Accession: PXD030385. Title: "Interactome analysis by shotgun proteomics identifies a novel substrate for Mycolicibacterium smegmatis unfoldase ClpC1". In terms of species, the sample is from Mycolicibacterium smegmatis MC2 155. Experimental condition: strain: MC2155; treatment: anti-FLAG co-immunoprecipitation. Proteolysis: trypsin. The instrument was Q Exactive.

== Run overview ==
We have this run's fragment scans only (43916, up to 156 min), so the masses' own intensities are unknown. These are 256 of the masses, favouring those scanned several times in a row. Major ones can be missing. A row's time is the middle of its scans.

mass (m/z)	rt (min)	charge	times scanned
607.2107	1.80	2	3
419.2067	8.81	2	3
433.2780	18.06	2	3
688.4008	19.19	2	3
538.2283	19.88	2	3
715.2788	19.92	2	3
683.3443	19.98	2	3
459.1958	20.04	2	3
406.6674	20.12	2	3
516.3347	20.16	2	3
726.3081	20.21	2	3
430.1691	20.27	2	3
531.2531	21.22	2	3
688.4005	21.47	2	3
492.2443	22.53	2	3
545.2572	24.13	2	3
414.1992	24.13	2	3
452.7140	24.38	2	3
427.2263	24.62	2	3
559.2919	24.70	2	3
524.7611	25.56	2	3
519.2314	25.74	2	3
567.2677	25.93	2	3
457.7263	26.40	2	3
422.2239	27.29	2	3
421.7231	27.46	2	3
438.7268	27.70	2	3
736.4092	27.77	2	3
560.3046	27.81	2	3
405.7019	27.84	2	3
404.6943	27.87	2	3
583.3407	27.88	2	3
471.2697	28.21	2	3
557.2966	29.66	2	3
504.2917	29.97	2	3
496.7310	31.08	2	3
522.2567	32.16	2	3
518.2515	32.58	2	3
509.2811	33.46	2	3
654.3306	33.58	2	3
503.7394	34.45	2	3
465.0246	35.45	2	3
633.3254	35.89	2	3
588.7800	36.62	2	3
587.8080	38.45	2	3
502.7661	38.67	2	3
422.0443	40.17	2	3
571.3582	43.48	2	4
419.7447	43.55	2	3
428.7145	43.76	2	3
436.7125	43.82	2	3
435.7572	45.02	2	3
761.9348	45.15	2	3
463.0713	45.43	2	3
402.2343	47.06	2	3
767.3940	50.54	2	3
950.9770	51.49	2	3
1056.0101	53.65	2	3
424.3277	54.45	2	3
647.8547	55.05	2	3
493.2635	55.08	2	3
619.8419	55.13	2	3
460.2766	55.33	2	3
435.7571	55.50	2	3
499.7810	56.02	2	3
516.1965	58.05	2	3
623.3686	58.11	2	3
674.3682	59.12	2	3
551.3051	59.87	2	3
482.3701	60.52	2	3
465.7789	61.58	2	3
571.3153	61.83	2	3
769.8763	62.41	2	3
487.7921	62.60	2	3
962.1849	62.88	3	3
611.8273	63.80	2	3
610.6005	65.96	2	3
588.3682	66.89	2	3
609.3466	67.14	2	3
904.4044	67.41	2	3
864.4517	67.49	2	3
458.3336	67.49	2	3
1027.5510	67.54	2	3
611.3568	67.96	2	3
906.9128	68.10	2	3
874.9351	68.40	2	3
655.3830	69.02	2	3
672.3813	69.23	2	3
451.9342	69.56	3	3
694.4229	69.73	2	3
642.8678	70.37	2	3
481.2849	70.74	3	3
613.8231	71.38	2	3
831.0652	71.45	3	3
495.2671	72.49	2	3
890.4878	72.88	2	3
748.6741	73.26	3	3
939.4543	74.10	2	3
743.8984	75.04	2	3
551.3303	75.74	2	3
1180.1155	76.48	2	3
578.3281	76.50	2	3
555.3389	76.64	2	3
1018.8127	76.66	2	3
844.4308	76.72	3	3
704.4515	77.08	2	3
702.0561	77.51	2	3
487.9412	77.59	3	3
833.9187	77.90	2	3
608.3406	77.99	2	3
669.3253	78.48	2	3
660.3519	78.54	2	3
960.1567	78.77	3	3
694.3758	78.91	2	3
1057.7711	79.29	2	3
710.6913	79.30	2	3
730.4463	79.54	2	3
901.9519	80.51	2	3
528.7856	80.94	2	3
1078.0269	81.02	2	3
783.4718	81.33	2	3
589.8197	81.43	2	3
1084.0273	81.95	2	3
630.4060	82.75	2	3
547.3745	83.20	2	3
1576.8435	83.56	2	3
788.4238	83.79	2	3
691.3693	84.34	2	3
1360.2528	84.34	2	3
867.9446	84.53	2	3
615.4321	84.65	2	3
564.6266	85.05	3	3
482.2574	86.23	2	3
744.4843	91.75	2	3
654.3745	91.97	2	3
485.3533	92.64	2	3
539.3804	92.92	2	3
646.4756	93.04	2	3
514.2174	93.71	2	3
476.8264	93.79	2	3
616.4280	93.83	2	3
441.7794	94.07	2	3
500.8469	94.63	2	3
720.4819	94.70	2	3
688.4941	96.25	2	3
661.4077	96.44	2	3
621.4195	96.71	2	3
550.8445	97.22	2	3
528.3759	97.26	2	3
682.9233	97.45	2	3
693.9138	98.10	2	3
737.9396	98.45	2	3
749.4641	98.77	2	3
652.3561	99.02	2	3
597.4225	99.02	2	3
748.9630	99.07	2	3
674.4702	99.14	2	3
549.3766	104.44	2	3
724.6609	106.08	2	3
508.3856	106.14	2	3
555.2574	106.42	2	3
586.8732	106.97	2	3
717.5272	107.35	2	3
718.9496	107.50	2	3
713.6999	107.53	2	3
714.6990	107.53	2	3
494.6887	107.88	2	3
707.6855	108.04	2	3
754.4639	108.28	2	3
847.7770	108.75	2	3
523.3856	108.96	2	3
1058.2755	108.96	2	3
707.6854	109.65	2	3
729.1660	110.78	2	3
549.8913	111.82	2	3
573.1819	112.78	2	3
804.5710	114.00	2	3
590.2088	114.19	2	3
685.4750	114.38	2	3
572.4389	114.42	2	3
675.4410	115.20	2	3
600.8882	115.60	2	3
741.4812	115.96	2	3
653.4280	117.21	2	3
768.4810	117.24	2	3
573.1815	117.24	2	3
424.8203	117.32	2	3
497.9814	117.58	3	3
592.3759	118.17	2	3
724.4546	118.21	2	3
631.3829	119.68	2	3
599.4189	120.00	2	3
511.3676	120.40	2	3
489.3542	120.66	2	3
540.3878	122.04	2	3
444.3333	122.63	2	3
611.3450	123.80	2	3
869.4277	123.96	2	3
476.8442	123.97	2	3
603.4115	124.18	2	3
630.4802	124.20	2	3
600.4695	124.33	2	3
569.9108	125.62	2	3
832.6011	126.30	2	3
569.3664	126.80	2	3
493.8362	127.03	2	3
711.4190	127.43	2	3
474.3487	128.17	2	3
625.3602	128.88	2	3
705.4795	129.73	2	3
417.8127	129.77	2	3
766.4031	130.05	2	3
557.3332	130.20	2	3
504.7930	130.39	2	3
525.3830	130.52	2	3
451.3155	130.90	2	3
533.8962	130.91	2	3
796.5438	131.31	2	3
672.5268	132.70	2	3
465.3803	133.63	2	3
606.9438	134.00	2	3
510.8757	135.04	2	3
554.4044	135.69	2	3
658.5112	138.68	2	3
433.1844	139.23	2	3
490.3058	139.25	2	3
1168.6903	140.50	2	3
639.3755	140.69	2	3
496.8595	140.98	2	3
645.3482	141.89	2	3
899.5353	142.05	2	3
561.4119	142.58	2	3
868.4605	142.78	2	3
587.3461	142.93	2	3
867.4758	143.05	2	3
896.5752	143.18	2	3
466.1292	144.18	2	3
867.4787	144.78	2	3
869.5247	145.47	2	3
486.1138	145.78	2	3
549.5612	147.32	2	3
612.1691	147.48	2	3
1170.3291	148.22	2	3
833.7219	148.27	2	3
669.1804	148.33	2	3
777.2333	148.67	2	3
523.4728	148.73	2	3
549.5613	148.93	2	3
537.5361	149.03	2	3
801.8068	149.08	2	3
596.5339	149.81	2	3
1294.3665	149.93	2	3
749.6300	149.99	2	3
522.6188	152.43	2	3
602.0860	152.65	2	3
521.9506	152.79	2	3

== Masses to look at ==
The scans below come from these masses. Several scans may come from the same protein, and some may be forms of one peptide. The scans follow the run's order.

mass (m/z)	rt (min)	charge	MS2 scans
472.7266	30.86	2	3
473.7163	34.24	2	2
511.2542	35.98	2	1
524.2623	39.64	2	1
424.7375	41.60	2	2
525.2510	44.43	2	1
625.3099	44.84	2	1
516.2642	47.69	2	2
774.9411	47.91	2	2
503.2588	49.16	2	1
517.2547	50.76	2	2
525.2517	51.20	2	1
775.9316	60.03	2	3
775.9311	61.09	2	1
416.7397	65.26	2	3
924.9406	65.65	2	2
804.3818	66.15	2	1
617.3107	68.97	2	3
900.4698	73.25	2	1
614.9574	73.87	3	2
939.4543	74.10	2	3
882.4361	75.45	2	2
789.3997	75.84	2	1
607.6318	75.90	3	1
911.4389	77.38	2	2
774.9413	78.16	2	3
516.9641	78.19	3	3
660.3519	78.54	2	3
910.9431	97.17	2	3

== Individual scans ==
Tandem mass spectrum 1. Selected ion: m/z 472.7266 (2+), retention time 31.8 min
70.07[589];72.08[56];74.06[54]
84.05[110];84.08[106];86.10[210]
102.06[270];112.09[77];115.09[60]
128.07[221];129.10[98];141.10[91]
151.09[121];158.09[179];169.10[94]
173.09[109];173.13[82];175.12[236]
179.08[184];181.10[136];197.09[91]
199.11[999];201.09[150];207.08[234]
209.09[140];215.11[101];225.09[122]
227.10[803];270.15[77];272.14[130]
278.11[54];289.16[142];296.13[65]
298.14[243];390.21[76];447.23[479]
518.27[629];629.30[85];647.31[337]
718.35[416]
Peak assignments: 175.12 (y1); 289.16 (y3); 390.21 (y4); 447.23 (y5); 518.27 (y6); 647.31 (y7); 718.35 (y8); 227.10 (b2); 298.14 (b3); 158.09 (y1-NH3); 215.11 (y2-NH3); 272.14 (y3-NH3); 629.30 (y7-H2O); 209.09 (b2-H2O); 128.07 (a1); 199.11 (a2); 270.15 (a3); 173.09 (int. AE-CO); 201.09 (int. AE); 74.06 (imm T); 84.05 (imm E-H2O); 102.06 (imm E); 112.09 (imm R-NH3)
Call: [Delta:H(2)C(2)]-EAAEAGTGGR (0.90)

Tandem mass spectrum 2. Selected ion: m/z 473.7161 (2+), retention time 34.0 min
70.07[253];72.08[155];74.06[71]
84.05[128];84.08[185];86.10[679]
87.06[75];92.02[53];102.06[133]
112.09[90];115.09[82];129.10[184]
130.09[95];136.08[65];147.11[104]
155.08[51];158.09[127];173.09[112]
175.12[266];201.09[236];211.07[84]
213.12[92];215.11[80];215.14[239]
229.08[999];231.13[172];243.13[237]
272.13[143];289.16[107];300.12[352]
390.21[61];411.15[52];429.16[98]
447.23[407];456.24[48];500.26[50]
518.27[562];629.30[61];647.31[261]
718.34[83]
Relative to scan 1, the neutral mass is about 1.98 Da heavier. Recurring here: scan 1's y1, y3, y4, y5, y6, y7 and y8. Shifted by that mass: scan 1's b2 to 229.08, b3 to 300.12.
Peak assignments: 175.12 (y1); 289.16 (y3); 390.21 (y4); 447.23 (y5); 518.27 (y6); 647.31 (y7); 718.34 (y8); 229.08 (b2); 300.12 (b3); 429.16 (b4); 158.09 (y1-NH3); 215.11 (y2-NH3); 500.26 (y6-H2O); 629.30 (y7-H2O); 211.07 (b2-H2O); 411.15 (b4-H2O); 201.09 (a2); 272.13 (a3); 74.06 (imm T); 84.05 (imm E-H2O); 102.06 (imm E); 112.09 (imm R-NH3)
Call: [Formyl]-EAAEAGTGGR (0.85)

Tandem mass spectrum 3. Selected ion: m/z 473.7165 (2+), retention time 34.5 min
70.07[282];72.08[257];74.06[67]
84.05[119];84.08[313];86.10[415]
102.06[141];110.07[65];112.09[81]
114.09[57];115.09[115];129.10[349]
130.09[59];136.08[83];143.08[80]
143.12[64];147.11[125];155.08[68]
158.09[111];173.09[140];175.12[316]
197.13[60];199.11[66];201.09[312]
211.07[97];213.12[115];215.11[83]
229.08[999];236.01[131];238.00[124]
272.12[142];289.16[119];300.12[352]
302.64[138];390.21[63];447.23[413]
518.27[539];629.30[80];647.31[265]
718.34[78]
Same precursor as scan 2. Shared peaks include scan 2's b3, y1, y3, y4, y5, y6, y7 and y8.
Peak assignments: 175.12 (y1); 289.16 (y3); 390.21 (y4); 447.23 (y5); 518.27 (y6); 647.31 (y7); 718.34 (y8); 229.08 (b2); 300.12 (b3); 158.09 (y1-NH3); 215.11 (y2-NH3); 629.30 (y7-H2O); 211.07 (b2-H2O); 201.09 (a2); 272.12 (a3); 115.09 (int. AA-CO); 143.08 (int. AA); 74.06 (imm T); 84.05 (imm E-H2O); 102.06 (imm E); 112.09 (imm R-NH3)
Call: [Formyl]-EAAEAGTGGR (0.90)

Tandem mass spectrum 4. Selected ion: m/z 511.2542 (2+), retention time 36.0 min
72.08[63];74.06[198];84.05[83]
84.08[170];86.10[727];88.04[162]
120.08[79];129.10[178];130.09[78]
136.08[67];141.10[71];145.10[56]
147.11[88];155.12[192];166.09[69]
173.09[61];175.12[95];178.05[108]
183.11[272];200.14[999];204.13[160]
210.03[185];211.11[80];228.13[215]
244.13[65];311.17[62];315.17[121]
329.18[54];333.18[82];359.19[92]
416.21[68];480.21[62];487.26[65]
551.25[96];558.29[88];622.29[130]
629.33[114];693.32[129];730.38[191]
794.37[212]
Peak assignments: 147.11 (y1); 204.13 (y2); 333.18 (y3); 480.21 (y4); 551.25 (y5); 622.29 (y6); 693.32 (y7); 794.37 (y8); 228.13 (b2); 329.18 (b3); 129.10 (y1-H2O); 130.09 (y1-NH3); 315.17 (y3-H2O); 416.21 (y4-CH4SO); 558.29 (y6-CH4SO); 629.33 (y7-CH4SO); 730.38 (y8-CH4SO); 211.11 (b2-NH3); 311.17 (b3-H2O); 200.14 (a2); 145.10 (int. TA-CO); 173.09 (int. TA); 244.13 (int. TAA); 74.06 (imm T); 84.05 (imm E-H2O); 84.08 (imm K-NH3); 86.10 (imm L/I)
Call: NLTAAAM[Oxidation]EGK (0.99)

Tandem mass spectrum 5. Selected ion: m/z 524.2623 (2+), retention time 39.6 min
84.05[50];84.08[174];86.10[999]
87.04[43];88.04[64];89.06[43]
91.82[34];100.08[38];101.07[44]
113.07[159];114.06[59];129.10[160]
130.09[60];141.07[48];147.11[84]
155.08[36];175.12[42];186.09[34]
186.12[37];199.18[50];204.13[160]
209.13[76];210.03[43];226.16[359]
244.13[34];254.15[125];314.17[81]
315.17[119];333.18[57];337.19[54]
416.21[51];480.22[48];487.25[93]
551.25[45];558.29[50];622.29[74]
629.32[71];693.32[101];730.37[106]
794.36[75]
Compared with scan 4, the neutral mass is about 26.02 Da heavier. Recurring here: scan 4's y1, y2, y3, y4, y5, y6, y7 and y8. Shifted by that mass: scan 4's b2 to 254.15.
Peak assignments: 147.11 (y1); 204.13 (y2); 333.18 (y3); 480.22 (y4); 551.25 (y5); 622.29 (y6); 693.32 (y7); 794.36 (y8); 141.07 (b1); 254.15 (b2); 129.10 (y1-H2O); 130.09 (y1-NH3); 186.12 (y2-H2O); 315.17 (y3-H2O); 416.21 (y4-CH4SO); 487.25 (y5-CH4SO); 558.29 (y6-CH4SO); 629.32 (y7-CH4SO); 730.37 (y8-CH4SO); 337.19 (b3-H2O); 113.07 (a1); 226.16 (a2); 244.13 (int. TAA); 84.05 (imm E-H2O); 84.08 (imm K-NH3); 86.10 (imm L/I)
Call: [Delta:H(2)C(2)]-NLTAAAM[Oxidation]EGK (0.90)

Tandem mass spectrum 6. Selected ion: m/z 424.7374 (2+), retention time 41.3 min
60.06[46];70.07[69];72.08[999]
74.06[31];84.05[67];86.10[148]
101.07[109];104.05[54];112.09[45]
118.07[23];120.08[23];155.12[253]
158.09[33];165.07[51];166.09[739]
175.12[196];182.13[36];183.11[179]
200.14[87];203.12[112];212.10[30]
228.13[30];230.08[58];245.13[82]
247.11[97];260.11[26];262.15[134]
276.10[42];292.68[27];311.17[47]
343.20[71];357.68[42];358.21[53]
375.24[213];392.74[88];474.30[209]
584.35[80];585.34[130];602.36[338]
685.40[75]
Peak assignments: 175.12 (y1); 262.15 (y2); 375.24 (y3); 474.30 (y4); 602.36 (y5); 247.11 (b2); 158.09 (y1-NH3); 245.13 (y2-NH3); 358.21 (y3-NH3); 584.35 (y5-H2O); 585.34 (y5-NH3); 292.68 (y5-H2O^2); 685.40 (y6-CH4SO); 183.11 (b2-CH4SO); 311.17 (b3-CH4SO); 392.74 (precursor-CH4SO^2); 200.14 (int. QV-CO); 228.13 (int. QV); 276.10 (int. M[Oxidation]Q); 72.08 (imm V); 84.05 (imm Q-NH3); 86.10 (imm L/I); 101.07 (imm Q); 104.05 (imm M); 112.09 (imm R-NH3)
Call: VM[Oxidation]QVLSR (0.99)

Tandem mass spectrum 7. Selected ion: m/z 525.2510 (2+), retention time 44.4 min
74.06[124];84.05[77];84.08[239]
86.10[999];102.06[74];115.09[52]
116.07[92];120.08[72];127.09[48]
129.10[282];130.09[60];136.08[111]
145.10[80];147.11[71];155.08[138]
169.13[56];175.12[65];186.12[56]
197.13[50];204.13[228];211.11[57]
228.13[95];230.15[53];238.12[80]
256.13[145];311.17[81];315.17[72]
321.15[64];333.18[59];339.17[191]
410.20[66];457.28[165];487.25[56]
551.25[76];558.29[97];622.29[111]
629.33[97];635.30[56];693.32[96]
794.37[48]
Compared with scan 4, this peptide measures about 27.99 Da heavier. The peaks in common include scan 4's y1, y2, y3, y5, y6, y7 and y8. Moved by the same mass: that scan's b2 to 256.13.
Peak assignments: 147.11 (y1); 204.13 (y2); 333.18 (y3); 551.25 (y5); 622.29 (y6); 693.32 (y7); 794.37 (y8); 256.13 (b2); 129.10 (y1-H2O); 130.09 (y1-NH3); 186.12 (y2-H2O); 315.17 (y3-H2O); 487.25 (y5-CH4SO); 558.29 (y6-CH4SO); 629.33 (y7-CH4SO); 238.12 (b2-H2O); 339.17 (b3-H2O); 410.20 (b4-H2O); 228.13 (a2); 74.06 (imm T); 84.05 (imm E-H2O); 84.08 (imm K-NH3); 86.10 (imm L/I); 102.06 (imm E)
Call: [Formyl]-NLTAAAM[Oxidation]EGK (0.85)

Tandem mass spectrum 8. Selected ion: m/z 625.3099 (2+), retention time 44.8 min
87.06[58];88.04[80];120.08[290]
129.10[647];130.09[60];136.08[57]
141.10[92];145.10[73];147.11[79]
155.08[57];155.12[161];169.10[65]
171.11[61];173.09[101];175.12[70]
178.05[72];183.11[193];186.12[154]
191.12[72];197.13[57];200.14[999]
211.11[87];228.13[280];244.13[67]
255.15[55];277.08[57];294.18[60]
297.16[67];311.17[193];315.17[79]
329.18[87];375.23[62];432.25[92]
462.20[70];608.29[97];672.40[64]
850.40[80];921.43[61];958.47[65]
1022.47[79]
Compared with scan 4, the neutral mass is about 228.11 Da heavier. Shared peaks include scan 4's b2 and b3. Moved by the same mass: that scan's y1 to 375.23 (y3 here), y2 to 432.25 (y4 here), y6 to 850.40 (y8 here), y7 to 921.43 (y9 here).
Peak assignments: 375.23 (y3); 432.25 (y4); 850.40 (y8); 921.43 (y9); 228.13 (b2); 329.18 (b3); 211.11 (b2-NH3); 311.17 (b3-H2O); 87.06 (a1); 200.14 (a2); 244.13 (int. TAA); 297.16 (int. EGK-H2O); 315.17 (int. EGK); 462.20 (int. M[Oxidation]EGK); 88.04 (imm D)
Call: NLTAAAM[Oxidation]EGKLD (0.85)

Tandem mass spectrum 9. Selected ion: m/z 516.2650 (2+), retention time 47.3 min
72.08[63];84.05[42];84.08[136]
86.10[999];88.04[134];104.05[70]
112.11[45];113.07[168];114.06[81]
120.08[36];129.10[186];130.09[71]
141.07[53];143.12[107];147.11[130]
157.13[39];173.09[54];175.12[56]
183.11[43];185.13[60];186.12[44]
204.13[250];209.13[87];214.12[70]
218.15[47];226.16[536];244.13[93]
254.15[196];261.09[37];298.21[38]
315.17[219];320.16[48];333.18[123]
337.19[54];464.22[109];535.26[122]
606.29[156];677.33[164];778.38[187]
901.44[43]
Against scan 5, this peptide measures about 15.99 Da lighter. Shared peaks include scan 5's b1, b2, y1, y2 and y3. Moved by the same mass: that scan's y4 to 464.22, y5 to 535.26, y6 to 606.29, y7 to 677.33, y8 to 778.38.
Peak assignments: 147.11 (y1); 204.13 (y2); 333.18 (y3); 464.22 (y4); 535.26 (y5); 606.29 (y6); 677.33 (y7); 778.38 (y8); 141.07 (b1); 254.15 (b2); 129.10 (y1-H2O); 130.09 (y1-NH3); 186.12 (y2-H2O); 315.17 (y3-H2O); 337.19 (b3-H2O); 113.07 (a1); 226.16 (a2); 173.09 (int. TA); 214.12 (int. AAA); 244.13 (int. TAA); 261.09 (int. ME); 84.05 (imm E-H2O); 84.08 (imm K-NH3); 86.10 (imm L/I); 104.05 (imm M)
Call: [Delta:H(2)C(2)]-NLTAAAMEGK (0.90)

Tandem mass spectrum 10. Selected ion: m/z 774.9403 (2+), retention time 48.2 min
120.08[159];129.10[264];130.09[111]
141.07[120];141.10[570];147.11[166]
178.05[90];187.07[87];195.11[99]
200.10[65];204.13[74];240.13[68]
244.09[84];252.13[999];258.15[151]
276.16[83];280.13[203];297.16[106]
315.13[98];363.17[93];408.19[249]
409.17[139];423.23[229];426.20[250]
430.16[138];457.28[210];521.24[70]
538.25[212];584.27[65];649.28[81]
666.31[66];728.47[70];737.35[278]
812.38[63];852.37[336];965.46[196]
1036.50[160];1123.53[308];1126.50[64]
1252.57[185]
Peak assignments: 147.11 (y1); 204.13 (y2); 457.28 (y5); 129.10 (y1-H2O); 130.09 (y1-NH3)
Call: [Delta:H(2)C(2)]-TKNNPVLIGEPGVGK (0.30)

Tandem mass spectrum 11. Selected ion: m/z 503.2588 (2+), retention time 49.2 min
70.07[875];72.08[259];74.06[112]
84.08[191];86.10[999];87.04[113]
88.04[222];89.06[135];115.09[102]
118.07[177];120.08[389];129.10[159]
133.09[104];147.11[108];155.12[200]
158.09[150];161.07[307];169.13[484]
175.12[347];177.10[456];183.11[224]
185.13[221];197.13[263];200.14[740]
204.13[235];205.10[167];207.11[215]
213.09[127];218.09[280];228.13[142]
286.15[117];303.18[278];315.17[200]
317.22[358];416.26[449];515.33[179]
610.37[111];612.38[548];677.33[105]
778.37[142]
Compared with scan 4, this peptide measures about 15.99 Da lighter. The peaks in common include scan 4's b2, y1 and y2. Shifted by that mass: scan 4's y7 to 677.33, y8 to 778.37.
Peak assignments: 147.11 (y1); 204.13 (y2); 677.33 (y7); 778.37 (y8); 228.13 (b2); 129.10 (y1-H2O); 315.17 (y3-H2O); 200.14 (a2); 74.06 (imm T); 84.08 (imm K-NH3); 86.10 (imm L/I)
Call: NLTAAAMEGK (0.90)

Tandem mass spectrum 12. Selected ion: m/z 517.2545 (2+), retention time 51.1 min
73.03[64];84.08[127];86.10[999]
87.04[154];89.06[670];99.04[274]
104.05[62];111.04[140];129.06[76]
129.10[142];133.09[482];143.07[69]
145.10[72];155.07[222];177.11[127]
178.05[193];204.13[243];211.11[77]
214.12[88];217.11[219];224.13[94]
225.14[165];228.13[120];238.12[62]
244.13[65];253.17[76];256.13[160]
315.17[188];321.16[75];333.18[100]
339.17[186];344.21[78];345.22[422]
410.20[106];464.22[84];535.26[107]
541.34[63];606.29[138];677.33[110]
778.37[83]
Against scan 7, this peptide measures about 15.99 Da lighter. Shared peaks include scan 7's b2, y2 and y3. Shifted by that mass: scan 7's y5 to 535.26, y6 to 606.29, y7 to 677.33, y8 to 778.37.
Peak assignments: 204.13 (y2); 333.18 (y3); 464.22 (y4); 535.26 (y5); 606.29 (y6); 677.33 (y7); 339.17 (y7^2); 778.37 (y8); 256.13 (b2); 129.10 (y1-H2O); 315.17 (y3-H2O); 238.12 (b2-H2O); 410.20 (b4-H2O); 228.13 (a2); 214.12 (int. AAA); 244.13 (int. TAA); 84.08 (imm K-NH3); 86.10 (imm L/I); 104.05 (imm M)
Call: [Formyl]-NLTAAAMEGK (0.85)

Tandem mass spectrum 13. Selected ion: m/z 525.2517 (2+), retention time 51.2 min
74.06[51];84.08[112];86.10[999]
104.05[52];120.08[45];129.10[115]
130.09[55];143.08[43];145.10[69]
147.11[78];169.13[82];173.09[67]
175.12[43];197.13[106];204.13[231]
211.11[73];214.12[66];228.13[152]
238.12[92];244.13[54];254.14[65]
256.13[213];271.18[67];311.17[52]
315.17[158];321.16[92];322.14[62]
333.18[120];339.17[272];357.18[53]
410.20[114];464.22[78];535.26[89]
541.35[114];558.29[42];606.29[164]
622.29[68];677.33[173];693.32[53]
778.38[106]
Same precursor as scan 7, but 7 min later. Recurring here: scan 7's b2, y1, y2, y3, y6 and y7.
Peak assignments: 147.11 (y1); 204.13 (y2); 333.18 (y3); 622.29 (y6); 693.32 (y7); 256.13 (b2); 357.18 (b3); 129.10 (y1-H2O); 130.09 (y1-NH3); 315.17 (y3-H2O); 558.29 (y6-CH4SO); 238.12 (b2-H2O); 339.17 (b3-H2O); 410.20 (b4-H2O); 228.13 (a2); 143.08 (int. AA); 145.10 (int. TA-CO); 173.09 (int. TA); 214.12 (int. AAA); 244.13 (int. TAA); 74.06 (imm T); 84.08 (imm K-NH3); 86.10 (imm L/I); 104.05 (imm M)
Call: [Formyl]-NLTAAAM[Oxidation]EGK (0.85)

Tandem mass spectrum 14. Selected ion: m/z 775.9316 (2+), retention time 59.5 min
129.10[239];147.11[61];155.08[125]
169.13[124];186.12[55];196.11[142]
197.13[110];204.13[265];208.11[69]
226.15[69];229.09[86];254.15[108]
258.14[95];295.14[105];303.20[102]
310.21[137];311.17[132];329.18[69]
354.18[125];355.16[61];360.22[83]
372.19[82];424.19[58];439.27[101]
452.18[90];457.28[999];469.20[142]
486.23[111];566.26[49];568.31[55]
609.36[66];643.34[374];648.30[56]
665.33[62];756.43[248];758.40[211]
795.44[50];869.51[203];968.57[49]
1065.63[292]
Peak assignments: 147.11 (y1); 204.13 (y2); 303.20 (y3); 360.22 (y4); 457.28 (y5); 643.34 (y7); 756.43 (y8); 869.51 (y9); 968.57 (y10); 1065.63 (y11); 258.14 (b2); 372.19 (b3); 486.23 (b4); 795.44 (b7); 129.10 (y1-H2O); 186.12 (y2-H2O); 568.31 (y6-H2O); 354.18 (b3-H2O); 355.16 (b3-NH3); 469.20 (b4-NH3); 566.26 (b5-NH3); 665.33 (b6-NH3); 155.08 (int. PG); 169.13 (int. PV-CO); 197.13 (int. PV); 229.09 (int. NN); 254.15 (int. PGV); 310.21 (int. PVL); 311.17 (int. NPV); 609.36 (int. PVLIGE)
Call: [Formyl]-TKNNPVLIGEPGVGK (0.90)

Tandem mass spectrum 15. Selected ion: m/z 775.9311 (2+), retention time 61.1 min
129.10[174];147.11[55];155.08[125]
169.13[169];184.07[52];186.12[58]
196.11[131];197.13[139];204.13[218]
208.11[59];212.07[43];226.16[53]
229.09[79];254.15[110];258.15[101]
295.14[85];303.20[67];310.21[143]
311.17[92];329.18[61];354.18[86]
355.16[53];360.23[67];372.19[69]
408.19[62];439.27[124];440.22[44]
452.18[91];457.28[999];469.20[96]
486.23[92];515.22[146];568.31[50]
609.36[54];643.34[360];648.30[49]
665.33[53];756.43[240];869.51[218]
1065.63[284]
Same precursor as scan 14, but 2 min later. Shared peaks include that scan's y2, y3, y4, y5, y7, y8, y9 and y11.
Peak assignments: 147.11 (y1); 204.13 (y2); 303.20 (y3); 360.23 (y4); 457.28 (y5); 643.34 (y7); 756.43 (y8); 869.51 (y9); 1065.63 (y11); 258.15 (b2); 372.19 (b3); 486.23 (b4); 129.10 (y1-H2O); 186.12 (y2-H2O); 568.31 (y6-H2O); 354.18 (b3-H2O); 355.16 (b3-NH3); 469.20 (b4-NH3); 665.33 (b6-NH3); 155.08 (int. PG); 169.13 (int. PV-CO); 197.13 (int. PV); 229.09 (int. NN); 254.15 (int. PGV); 310.21 (int. PVL); 311.17 (int. NPV); 609.36 (int. PVLIGE)
Call: [Formyl]-TKNNPVLIGEPGVGK (0.90)

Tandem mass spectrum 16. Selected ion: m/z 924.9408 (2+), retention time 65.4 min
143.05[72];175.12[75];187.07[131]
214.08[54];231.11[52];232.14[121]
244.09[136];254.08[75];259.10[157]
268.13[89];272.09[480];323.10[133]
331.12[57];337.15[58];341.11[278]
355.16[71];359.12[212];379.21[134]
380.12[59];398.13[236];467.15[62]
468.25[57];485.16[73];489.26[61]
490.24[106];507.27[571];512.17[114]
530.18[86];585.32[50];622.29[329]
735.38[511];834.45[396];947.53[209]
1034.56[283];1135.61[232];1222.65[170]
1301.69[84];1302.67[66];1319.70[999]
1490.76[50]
Peak assignments: 175.12 (y1); 232.14 (y2); 379.21 (y3); 507.27 (y4); 622.29 (y5); 735.38 (y6); 834.45 (y7); 947.53 (y8); 1034.56 (y9); 1135.61 (y10); 1222.65 (y11); 1319.70 (y12); 1490.76 (y14); 143.05 (b2); 272.09 (b3); 359.12 (b4); 530.18 (b6); 489.26 (y4-H2O); 490.24 (y4-NH3); 1301.69 (y12-H2O); 1302.67 (y12-NH3); 254.08 (b3-H2O); 341.11 (b4-H2O); 398.13 (b5-H2O); 512.17 (b6-H2O); 244.09 (a3); 331.12 (a4); 187.07 (int. GE); 259.10 (int. SGN); 585.32 (int. PSTSLV)
Call: [Formyl]-GGESGNPSTSLVLDQFGR (0.85)

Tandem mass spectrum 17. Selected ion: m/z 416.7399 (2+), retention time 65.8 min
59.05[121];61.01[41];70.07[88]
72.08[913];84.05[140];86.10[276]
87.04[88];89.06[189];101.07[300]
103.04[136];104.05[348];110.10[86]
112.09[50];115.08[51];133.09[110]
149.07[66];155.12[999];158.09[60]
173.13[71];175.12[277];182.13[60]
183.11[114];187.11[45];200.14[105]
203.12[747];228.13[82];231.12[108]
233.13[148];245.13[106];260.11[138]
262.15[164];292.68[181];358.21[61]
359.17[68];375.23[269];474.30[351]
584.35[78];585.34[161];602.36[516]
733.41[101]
Against scan 6, this peptide measures about 16.00 Da lighter. Recurring here: that scan's y1, y2, y3, y4 and y5. Moved by the same mass: scan 6's b2 to 231.12.
Peak assignments: 175.12 (y1); 262.15 (y2); 375.23 (y3); 474.30 (y4); 602.36 (y5); 733.41 (y6); 231.12 (b2); 359.17 (b3); 158.09 (y1-NH3); 245.13 (y2-NH3); 358.21 (y3-NH3); 584.35 (y5-H2O); 585.34 (y5-NH3); 292.68 (y5-H2O^2); 203.12 (a2); 200.14 (int. QV-CO); 228.13 (int. QV); 260.11 (int. MQ); 72.08 (imm V); 84.05 (imm Q-NH3); 86.10 (imm L/I); 101.07 (imm Q); 104.05 (imm M); 112.09 (imm R-NH3)
Call: VMQVLSR (0.99)

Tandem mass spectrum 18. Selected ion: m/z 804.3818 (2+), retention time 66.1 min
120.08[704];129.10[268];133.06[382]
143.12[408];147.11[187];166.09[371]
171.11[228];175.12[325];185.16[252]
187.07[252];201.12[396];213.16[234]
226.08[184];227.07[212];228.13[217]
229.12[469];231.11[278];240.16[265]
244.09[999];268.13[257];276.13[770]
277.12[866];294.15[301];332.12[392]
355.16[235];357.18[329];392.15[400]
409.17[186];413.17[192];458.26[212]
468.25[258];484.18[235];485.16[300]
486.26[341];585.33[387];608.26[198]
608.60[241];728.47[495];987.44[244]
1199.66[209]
Peak assignments: 166.09 (y1); 294.15 (y2); 409.17 (y3); 244.09 (b3); 987.44 (b11); 276.13 (y2-H2O); 277.12 (y2-NH3); 392.15 (y3-NH3); 226.08 (b3-H2O); 484.18 (b6-H2O); 485.16 (b6-NH3); 357.18 (int. LDQ); 486.26 (int. PSTSL); 585.33 (int. PSTSLV); 120.08 (imm F)
Call: GGESGNPSTSLVLDQF (0.90)

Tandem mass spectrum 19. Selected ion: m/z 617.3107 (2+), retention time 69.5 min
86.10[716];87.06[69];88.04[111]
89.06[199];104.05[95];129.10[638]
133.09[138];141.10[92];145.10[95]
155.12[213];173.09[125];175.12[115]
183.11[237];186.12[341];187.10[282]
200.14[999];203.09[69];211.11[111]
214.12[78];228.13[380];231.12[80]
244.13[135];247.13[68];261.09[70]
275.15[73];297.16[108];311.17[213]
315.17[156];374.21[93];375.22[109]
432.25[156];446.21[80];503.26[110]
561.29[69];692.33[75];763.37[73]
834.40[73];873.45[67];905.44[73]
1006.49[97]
Against scan 8, the neutral mass is about 16.00 Da lighter. Recurring here: that scan's b2, y3 and y4. Shifted by that mass: that scan's y8 to 834.40, y9 to 905.44.
Peak assignments: 247.13 (y2); 375.22 (y3); 432.25 (y4); 561.29 (y5); 692.33 (y6); 763.37 (y7); 834.40 (y8); 905.44 (y9); 1006.49 (y10); 228.13 (b2); 211.11 (b2-NH3); 311.17 (b3-H2O); 87.06 (a1); 200.14 (a2); 145.10 (int. TA-CO); 173.09 (int. TA); 186.12 (int. GK); 203.09 (int. AM); 214.12 (int. AAA); 244.13 (int. TAA); 261.09 (int. ME); 297.16 (int. EGK-H2O); 315.17 (int. EGK); 446.21 (int. MEGK); 86.10 (imm L/I); 88.04 (imm D); 104.05 (imm M)
Call: NLTAAAMEGKLD (0.99)

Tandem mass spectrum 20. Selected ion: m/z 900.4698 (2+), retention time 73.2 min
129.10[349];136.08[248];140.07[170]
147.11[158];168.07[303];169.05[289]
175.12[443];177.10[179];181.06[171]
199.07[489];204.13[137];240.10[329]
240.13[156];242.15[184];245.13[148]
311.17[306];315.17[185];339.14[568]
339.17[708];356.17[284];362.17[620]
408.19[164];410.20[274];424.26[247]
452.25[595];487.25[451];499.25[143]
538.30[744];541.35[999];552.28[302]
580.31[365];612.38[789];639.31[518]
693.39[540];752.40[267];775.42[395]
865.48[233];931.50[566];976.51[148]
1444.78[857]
Peak assignments: 175.12 (y1); 541.35 (y5); 499.25 (b5); 339.17 (b3-H2O); 410.20 (b4-H2O); 552.28 (b6-H2O)
Call: [Formyl]-NLTAAAM[Oxidation]EGKLDPVIGR (0.35)

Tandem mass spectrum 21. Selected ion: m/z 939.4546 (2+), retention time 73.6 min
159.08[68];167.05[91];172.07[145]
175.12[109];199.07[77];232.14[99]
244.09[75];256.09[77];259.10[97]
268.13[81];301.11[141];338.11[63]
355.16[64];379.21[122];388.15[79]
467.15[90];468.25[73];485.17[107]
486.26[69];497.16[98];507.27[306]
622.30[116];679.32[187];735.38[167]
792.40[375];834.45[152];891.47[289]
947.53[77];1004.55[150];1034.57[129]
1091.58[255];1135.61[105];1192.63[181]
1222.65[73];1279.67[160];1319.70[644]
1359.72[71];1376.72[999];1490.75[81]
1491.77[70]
Against scan 16, this peptide measures about 29.03 Da heavier. Shared peaks include scan 16's y6, y7, y8, y9, y10, y11, y12 and y14. Shifted by that mass: that scan's b2 to 172.07, b3 to 301.11, b4 to 388.15.
Peak assignments: 175.12 (y1); 232.14 (y2); 379.21 (y3); 507.27 (y4); 622.30 (y5); 735.38 (y6); 834.45 (y7); 947.53 (y8); 1034.57 (y9); 1135.61 (y10); 1222.65 (y11); 1319.70 (y12); 1490.75 (y14); 172.07 (b2); 301.11 (b3); 388.15 (b4); 259.10 (int. SGN); 486.26 (int. PSTSL)
Call: [Carbamidomethyl]-GGESGNPSTSLVLDQFGR (0.50) or GGESGNPSTSLVLD[Carbamidomethyl]QFGR (0.05)
The doubt is over which residue is modified.

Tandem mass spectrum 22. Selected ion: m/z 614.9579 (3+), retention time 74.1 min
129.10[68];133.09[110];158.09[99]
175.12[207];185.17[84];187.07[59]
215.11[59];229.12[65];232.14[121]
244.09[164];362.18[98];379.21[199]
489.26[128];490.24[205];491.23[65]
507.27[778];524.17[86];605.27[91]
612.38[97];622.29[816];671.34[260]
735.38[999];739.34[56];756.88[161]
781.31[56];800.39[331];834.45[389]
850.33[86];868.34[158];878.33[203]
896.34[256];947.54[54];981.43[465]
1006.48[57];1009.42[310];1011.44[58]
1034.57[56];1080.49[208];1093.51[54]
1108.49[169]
Peak assignments: none
Call: none found

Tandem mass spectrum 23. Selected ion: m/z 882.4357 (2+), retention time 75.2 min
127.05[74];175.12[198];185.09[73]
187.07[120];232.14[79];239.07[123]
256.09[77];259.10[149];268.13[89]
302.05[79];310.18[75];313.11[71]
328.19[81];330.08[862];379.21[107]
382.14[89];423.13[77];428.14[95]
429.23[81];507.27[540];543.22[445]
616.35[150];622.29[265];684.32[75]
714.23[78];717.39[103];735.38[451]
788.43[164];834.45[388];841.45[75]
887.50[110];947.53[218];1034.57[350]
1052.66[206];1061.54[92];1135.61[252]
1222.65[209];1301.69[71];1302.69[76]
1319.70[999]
Compared with scan 16, the neutral mass is about 85.01 Da lighter. Recurring here: that scan's y5, y6, y7, y8, y9, y10, y11 and y12. Moved by the same mass: that scan's b3 to 187.07 (b2 here).
Peak assignments: 175.12 (y1); 232.14 (y2); 379.21 (y3); 507.27 (y4); 622.29 (y5); 735.38 (y6); 834.45 (y7); 947.53 (y8); 1034.57 (y9); 1135.61 (y10); 1222.65 (y11); 1319.70 (y12); 187.07 (b2); 1301.69 (y12-H2O); 256.09 (b3-H2O); 313.11 (b4-H2O); 428.14 (b5-NH3); 185.09 (int. PS); 259.10 (int. SGN); 328.19 (int. VLD); 1302.69 (y12-H2O isotope)
Call: GESGNPSTSLVLDQFGR (0.99)

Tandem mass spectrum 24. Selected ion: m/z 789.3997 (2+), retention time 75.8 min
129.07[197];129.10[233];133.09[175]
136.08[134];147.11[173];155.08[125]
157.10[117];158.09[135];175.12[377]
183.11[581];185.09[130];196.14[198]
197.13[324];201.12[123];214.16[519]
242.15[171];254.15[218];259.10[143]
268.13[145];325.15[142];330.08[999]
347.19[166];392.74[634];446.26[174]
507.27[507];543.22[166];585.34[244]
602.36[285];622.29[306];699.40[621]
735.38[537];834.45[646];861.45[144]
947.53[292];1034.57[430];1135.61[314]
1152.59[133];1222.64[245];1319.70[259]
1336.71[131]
Compared with scan 23, the neutral mass is about 186.07 Da lighter. Recurring here: that scan's y5, y6, y7, y8, y9, y10, y11 and y12.
Peak assignments: 175.12 (y1); 507.27 (y4); 622.29 (y5); 735.38 (y6); 834.45 (y7); 947.53 (y8); 1034.57 (y9); 1135.61 (y10); 1222.64 (y11); 1319.70 (y12); 259.10 (b3); 158.09 (y1-NH3)
Call: SGNPSTSLVLDQFGR (0.99)

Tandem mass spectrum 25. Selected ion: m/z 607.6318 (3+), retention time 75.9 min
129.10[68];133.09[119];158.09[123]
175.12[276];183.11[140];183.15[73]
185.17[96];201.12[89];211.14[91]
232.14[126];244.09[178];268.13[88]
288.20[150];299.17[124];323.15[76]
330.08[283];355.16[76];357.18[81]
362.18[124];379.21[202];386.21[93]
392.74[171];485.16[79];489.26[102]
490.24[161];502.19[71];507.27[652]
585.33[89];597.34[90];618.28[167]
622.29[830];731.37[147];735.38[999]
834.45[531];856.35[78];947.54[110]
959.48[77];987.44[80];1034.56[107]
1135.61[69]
Compared with scan 16, the neutral mass is about 27.99 Da lighter. Shared peaks include scan 16's y3, y4, y5, y6, y7, y8, y9 and y10. Shifted by that mass: that scan's b3 to 244.09, b6 to 502.19.
Peak assignments: 175.12 (y1); 232.14 (y2); 379.21 (y3); 507.27 (y4); 622.29 (y5); 735.38 (y6); 834.45 (y7); 947.54 (y8); 1034.56 (y9); 1135.61 (y10); 244.09 (b3); 502.19 (b6); 987.44 (b11); 158.09 (y1-NH3); 362.18 (y3-NH3); 489.26 (y4-H2O); 490.24 (y4-NH3); 485.16 (b6-NH3); 856.35 (b10-H2O); 183.11 (int. SL-H2O); 201.12 (int. SL); 357.18 (int. LDQ)
Call: GGESGNPSTSLVLDQFGR (0.99)

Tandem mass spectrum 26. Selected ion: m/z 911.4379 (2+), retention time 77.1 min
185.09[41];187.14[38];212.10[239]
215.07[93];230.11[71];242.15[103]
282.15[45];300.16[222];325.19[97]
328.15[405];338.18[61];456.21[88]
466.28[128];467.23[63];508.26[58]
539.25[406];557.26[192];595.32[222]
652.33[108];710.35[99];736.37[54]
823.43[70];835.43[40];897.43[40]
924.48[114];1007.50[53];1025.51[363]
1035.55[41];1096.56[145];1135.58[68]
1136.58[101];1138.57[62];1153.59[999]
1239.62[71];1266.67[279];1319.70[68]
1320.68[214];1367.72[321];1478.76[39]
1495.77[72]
Against scan 25, this peptide measures about 0.99 Da heavier. Moved by the same mass: that scan's y4 to 508.26, y6 to 736.37, y7 to 835.43, y9 to 1035.55.
Peak assignments: 508.26 (y4); 736.37 (y6); 835.43 (y7); 1035.55 (y9); 1320.68 (y12); 652.33 (y12-NH3^2)
Call: GGESGNPSTSLVLDQ[Deamidated]FGR (0.80)

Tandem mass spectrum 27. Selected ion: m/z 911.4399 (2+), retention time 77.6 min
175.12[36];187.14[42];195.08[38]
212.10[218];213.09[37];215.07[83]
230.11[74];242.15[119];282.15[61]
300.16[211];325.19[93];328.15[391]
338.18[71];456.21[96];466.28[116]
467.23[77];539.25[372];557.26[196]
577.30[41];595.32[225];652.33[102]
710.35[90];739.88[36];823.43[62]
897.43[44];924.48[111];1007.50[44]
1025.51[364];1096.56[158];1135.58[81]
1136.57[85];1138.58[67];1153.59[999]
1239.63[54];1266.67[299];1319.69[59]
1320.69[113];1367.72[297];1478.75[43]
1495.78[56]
Peak assignments: none
Call: unassigned

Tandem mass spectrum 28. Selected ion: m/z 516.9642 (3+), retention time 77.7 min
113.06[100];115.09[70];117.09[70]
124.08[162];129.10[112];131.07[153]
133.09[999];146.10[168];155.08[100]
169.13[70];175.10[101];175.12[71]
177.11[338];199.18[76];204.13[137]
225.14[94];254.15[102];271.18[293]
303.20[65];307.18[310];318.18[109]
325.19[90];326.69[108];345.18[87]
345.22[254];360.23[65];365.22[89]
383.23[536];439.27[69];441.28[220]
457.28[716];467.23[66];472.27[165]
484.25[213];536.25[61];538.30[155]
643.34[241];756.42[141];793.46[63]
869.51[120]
Against scan 15, the neutral mass is about 1.98 Da lighter. Recurring here: that scan's y2, y3, y4, y5, y7, y8 and y9. Shifted by that mass: that scan's b4 to 484.25.
Peak assignments: 204.13 (y2); 303.20 (y3); 360.23 (y4); 457.28 (y5); 643.34 (y7); 756.42 (y8); 869.51 (y9); 484.25 (b4); 793.46 (b7); 129.10 (y1-H2O); 467.23 (b4-NH3); 254.15 (int. PGV)
Call: [Delta:H(2)C(2)]-TKNNPVLIGEPGVGK (0.85)

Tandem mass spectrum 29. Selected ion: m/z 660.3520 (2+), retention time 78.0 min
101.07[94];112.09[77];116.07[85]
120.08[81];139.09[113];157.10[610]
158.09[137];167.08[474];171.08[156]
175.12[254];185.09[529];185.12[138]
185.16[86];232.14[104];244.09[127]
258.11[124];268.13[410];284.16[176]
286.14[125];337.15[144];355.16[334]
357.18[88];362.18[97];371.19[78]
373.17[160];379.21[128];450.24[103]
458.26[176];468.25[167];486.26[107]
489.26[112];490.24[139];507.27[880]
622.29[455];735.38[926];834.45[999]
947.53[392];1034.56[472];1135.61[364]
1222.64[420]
Against scan 24, the neutral mass is about 258.10 Da lighter. Shared peaks include scan 24's y4, y5, y6, y7, y8, y9, y10 and y11.
Peak assignments: 175.12 (y1); 232.14 (y2); 379.21 (y3); 507.27 (y4); 622.29 (y5); 735.38 (y6); 834.45 (y7); 947.53 (y8); 1034.56 (y9); 1135.61 (y10); 1222.64 (y11); 185.09 (b2); 286.14 (b3); 373.17 (b4); 486.26 (b5); 158.09 (y1-NH3); 362.18 (y3-NH3); 489.26 (y4-H2O); 490.24 (y4-NH3); 167.08 (b2-H2O); 268.13 (b3-H2O); 355.16 (b4-H2O); 468.25 (b5-H2O); 157.10 (a2); 458.26 (a5); 244.09 (int. DQ); 357.18 (int. LDQ); 101.07 (imm Q); 112.09 (imm R-NH3); 120.08 (imm F)
Call: PSTSLVLDQFGR (0.99)

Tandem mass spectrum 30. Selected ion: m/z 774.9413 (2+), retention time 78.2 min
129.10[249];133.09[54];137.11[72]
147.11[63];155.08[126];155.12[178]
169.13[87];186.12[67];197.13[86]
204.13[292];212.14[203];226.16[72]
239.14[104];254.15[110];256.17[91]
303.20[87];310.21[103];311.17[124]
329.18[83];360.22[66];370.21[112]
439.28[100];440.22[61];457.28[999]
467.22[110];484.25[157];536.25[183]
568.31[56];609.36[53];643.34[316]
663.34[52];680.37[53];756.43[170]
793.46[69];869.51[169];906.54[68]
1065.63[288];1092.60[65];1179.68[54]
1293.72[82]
The same neutral mass as scan 28, at another charge. The peaks in common include scan 28's b7, y2, y3, y4, y5, y7, y8 and y9.
Peak assignments: 147.11 (y1); 204.13 (y2); 303.20 (y3); 360.22 (y4); 457.28 (y5); 643.34 (y7); 756.43 (y8); 869.51 (y9); 1065.63 (y11); 1179.68 (y12); 1293.72 (y13); 256.17 (b2); 370.21 (b3); 484.25 (b4); 680.37 (b6); 793.46 (b7); 906.54 (b8); 1092.60 (b10); 129.10 (y1-H2O); 186.12 (y2-H2O); 568.31 (y6-H2O); 239.14 (b2-NH3); 467.22 (b4-NH3); 663.34 (b6-NH3); 155.08 (int. PG); 169.13 (int. PV-CO); 197.13 (int. PV); 254.15 (int. PGV); 310.21 (int. PVL); 311.17 (int. NPV); 609.36 (int. PVLIGE)
Call: [Delta:H(2)C(2)]-TKNNPVLIGEPGVGK (0.90)

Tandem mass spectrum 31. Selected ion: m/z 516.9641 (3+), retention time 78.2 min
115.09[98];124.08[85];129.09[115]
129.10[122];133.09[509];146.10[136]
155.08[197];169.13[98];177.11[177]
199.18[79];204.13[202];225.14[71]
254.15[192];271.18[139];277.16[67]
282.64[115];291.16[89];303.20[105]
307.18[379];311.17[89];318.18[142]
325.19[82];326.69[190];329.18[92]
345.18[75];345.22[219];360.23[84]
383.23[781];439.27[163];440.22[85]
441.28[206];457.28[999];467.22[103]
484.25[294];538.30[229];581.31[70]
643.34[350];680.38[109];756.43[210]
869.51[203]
Same precursor as scan 28. Recurring here: scan 28's b4, y2, y3, y4, y5, y7, y8 and y9.
Peak assignments: 204.13 (y2); 303.20 (y3); 360.23 (y4); 457.28 (y5); 643.34 (y7); 756.43 (y8); 869.51 (y9); 484.25 (b4); 581.31 (b5); 291.16 (b5^2); 680.38 (b6); 129.10 (y1-H2O); 467.22 (b4-NH3); 282.64 (b5-NH3^2); 538.30 (b10-NH3^2); 155.08 (int. PG); 254.15 (int. PGV); 311.17 (int. NPV)
Call: [Delta:H(2)C(2)]-TKNNPVLIGEPGVGK (0.85)

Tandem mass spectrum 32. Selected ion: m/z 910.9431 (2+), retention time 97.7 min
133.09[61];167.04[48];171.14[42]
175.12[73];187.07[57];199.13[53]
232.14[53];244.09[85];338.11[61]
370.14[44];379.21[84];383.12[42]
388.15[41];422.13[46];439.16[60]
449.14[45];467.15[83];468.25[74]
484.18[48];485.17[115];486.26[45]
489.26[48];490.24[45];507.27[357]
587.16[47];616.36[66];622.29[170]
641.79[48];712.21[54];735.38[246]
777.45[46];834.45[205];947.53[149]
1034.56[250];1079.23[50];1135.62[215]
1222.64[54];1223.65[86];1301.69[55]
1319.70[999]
The same neutral mass as scan 25, at another charge, but 22 min later. Recurring here: that scan's y3, y4, y5, y6, y7, y8, y9 and y10.
Peak assignments: 175.12 (y1); 232.14 (y2); 379.21 (y3); 507.27 (y4); 622.29 (y5); 735.38 (y6); 834.45 (y7); 947.53 (y8); 1034.56 (y9); 1135.62 (y10); 1222.64 (y11); 1319.70 (y12); 244.09 (b3); 388.15 (b5); 489.26 (y4-H2O); 490.24 (y4-NH3); 1301.69 (y12-H2O); 370.14 (b5-H2O); 484.18 (b6-H2O); 485.17 (b6-NH3); 187.07 (int. GE); 486.26 (int. PSTSL)
Call: GGESGNPSTSLVLDQFGR (0.99)

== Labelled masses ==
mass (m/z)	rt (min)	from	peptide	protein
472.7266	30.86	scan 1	[Delta:H(2)C(2)]-EAAEAGTGGR	clpC1
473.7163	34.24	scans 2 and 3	[Formyl]-EAAEAGTGGR	clpC1
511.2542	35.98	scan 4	NLTAAAM[Oxidation]EGK	clpC1
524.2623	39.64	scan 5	[Delta:H(2)C(2)]-NLTAAAM[Oxidation]EGK	clpC1
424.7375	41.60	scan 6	VM[Oxidation]QVLSR	clpC1
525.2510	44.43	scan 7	[Formyl]-NLTAAAM[Oxidation]EGK	clpC1
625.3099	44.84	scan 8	NLTAAAM[Oxidation]EGKLD	clpC1
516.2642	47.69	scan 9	[Delta:H(2)C(2)]-NLTAAAMEGK	clpC1
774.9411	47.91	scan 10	[Delta:H(2)C(2)]-TKNNPVLIGEPGVGK (only a guess)	clpC1, if the peptide is right
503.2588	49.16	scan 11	NLTAAAMEGK	clpC1
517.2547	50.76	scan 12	[Formyl]-NLTAAAMEGK	clpC1
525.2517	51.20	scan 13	[Formyl]-NLTAAAM[Oxidation]EGK	clpC1
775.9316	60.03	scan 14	[Formyl]-TKNNPVLIGEPGVGK	clpC1
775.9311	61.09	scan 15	[Formyl]-TKNNPVLIGEPGVGK	clpC1
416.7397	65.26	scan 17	VMQVLSR	clpC1
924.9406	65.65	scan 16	[Formyl]-GGESGNPSTSLVLDQFGR	clpC1
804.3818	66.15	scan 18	GGESGNPSTSLVLDQF	clpC1
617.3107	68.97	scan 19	NLTAAAMEGKLD	clpC1
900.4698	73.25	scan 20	[Formyl]-NLTAAAM[Oxidation]EGKLDPVIGR (only a guess)	clpC1, if the peptide is right
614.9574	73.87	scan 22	unknown	-
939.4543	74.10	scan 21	[Carbamidomethyl]-GGESGNPSTSLVLDQFGR (uncertain)	clpC1, if the peptide is right
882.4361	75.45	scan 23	GESGNPSTSLVLDQFGR	clpC1
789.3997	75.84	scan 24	SGNPSTSLVLDQFGR	clpC1
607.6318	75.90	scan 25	GGESGNPSTSLVLDQFGR	clpC1
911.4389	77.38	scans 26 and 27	GGESGNPSTSLVLDQ[Deamidated]FGR (uncertain)	clpC1, if the peptide is right
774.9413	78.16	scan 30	[Delta:H(2)C(2)]-TKNNPVLIGEPGVGK	clpC1
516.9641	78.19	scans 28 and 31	[Delta:H(2)C(2)]-TKNNPVLIGEPGVGK	clpC1
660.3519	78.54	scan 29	PSTSLVLDQFGR	clpC1
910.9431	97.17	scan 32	GGESGNPSTSLVLDQFGR	clpC1

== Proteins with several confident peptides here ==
- Scans 1, 2, 3, 4, 5, 6, 7, 8, 9, 11, 12, 13, 14, 15, 16, 17, 18, 19, 23, 24, 25, 28, 29, 30, 31 and 32: 10 peptides of ATP-dependent Clp protease ATP-binding subunit ClpC1 (clpC1, A0R574). These scans cover residues 149-188, 200-206 and 208-222 of its 848 residues. Scans 10, 20, 21 and 26 may belong here too.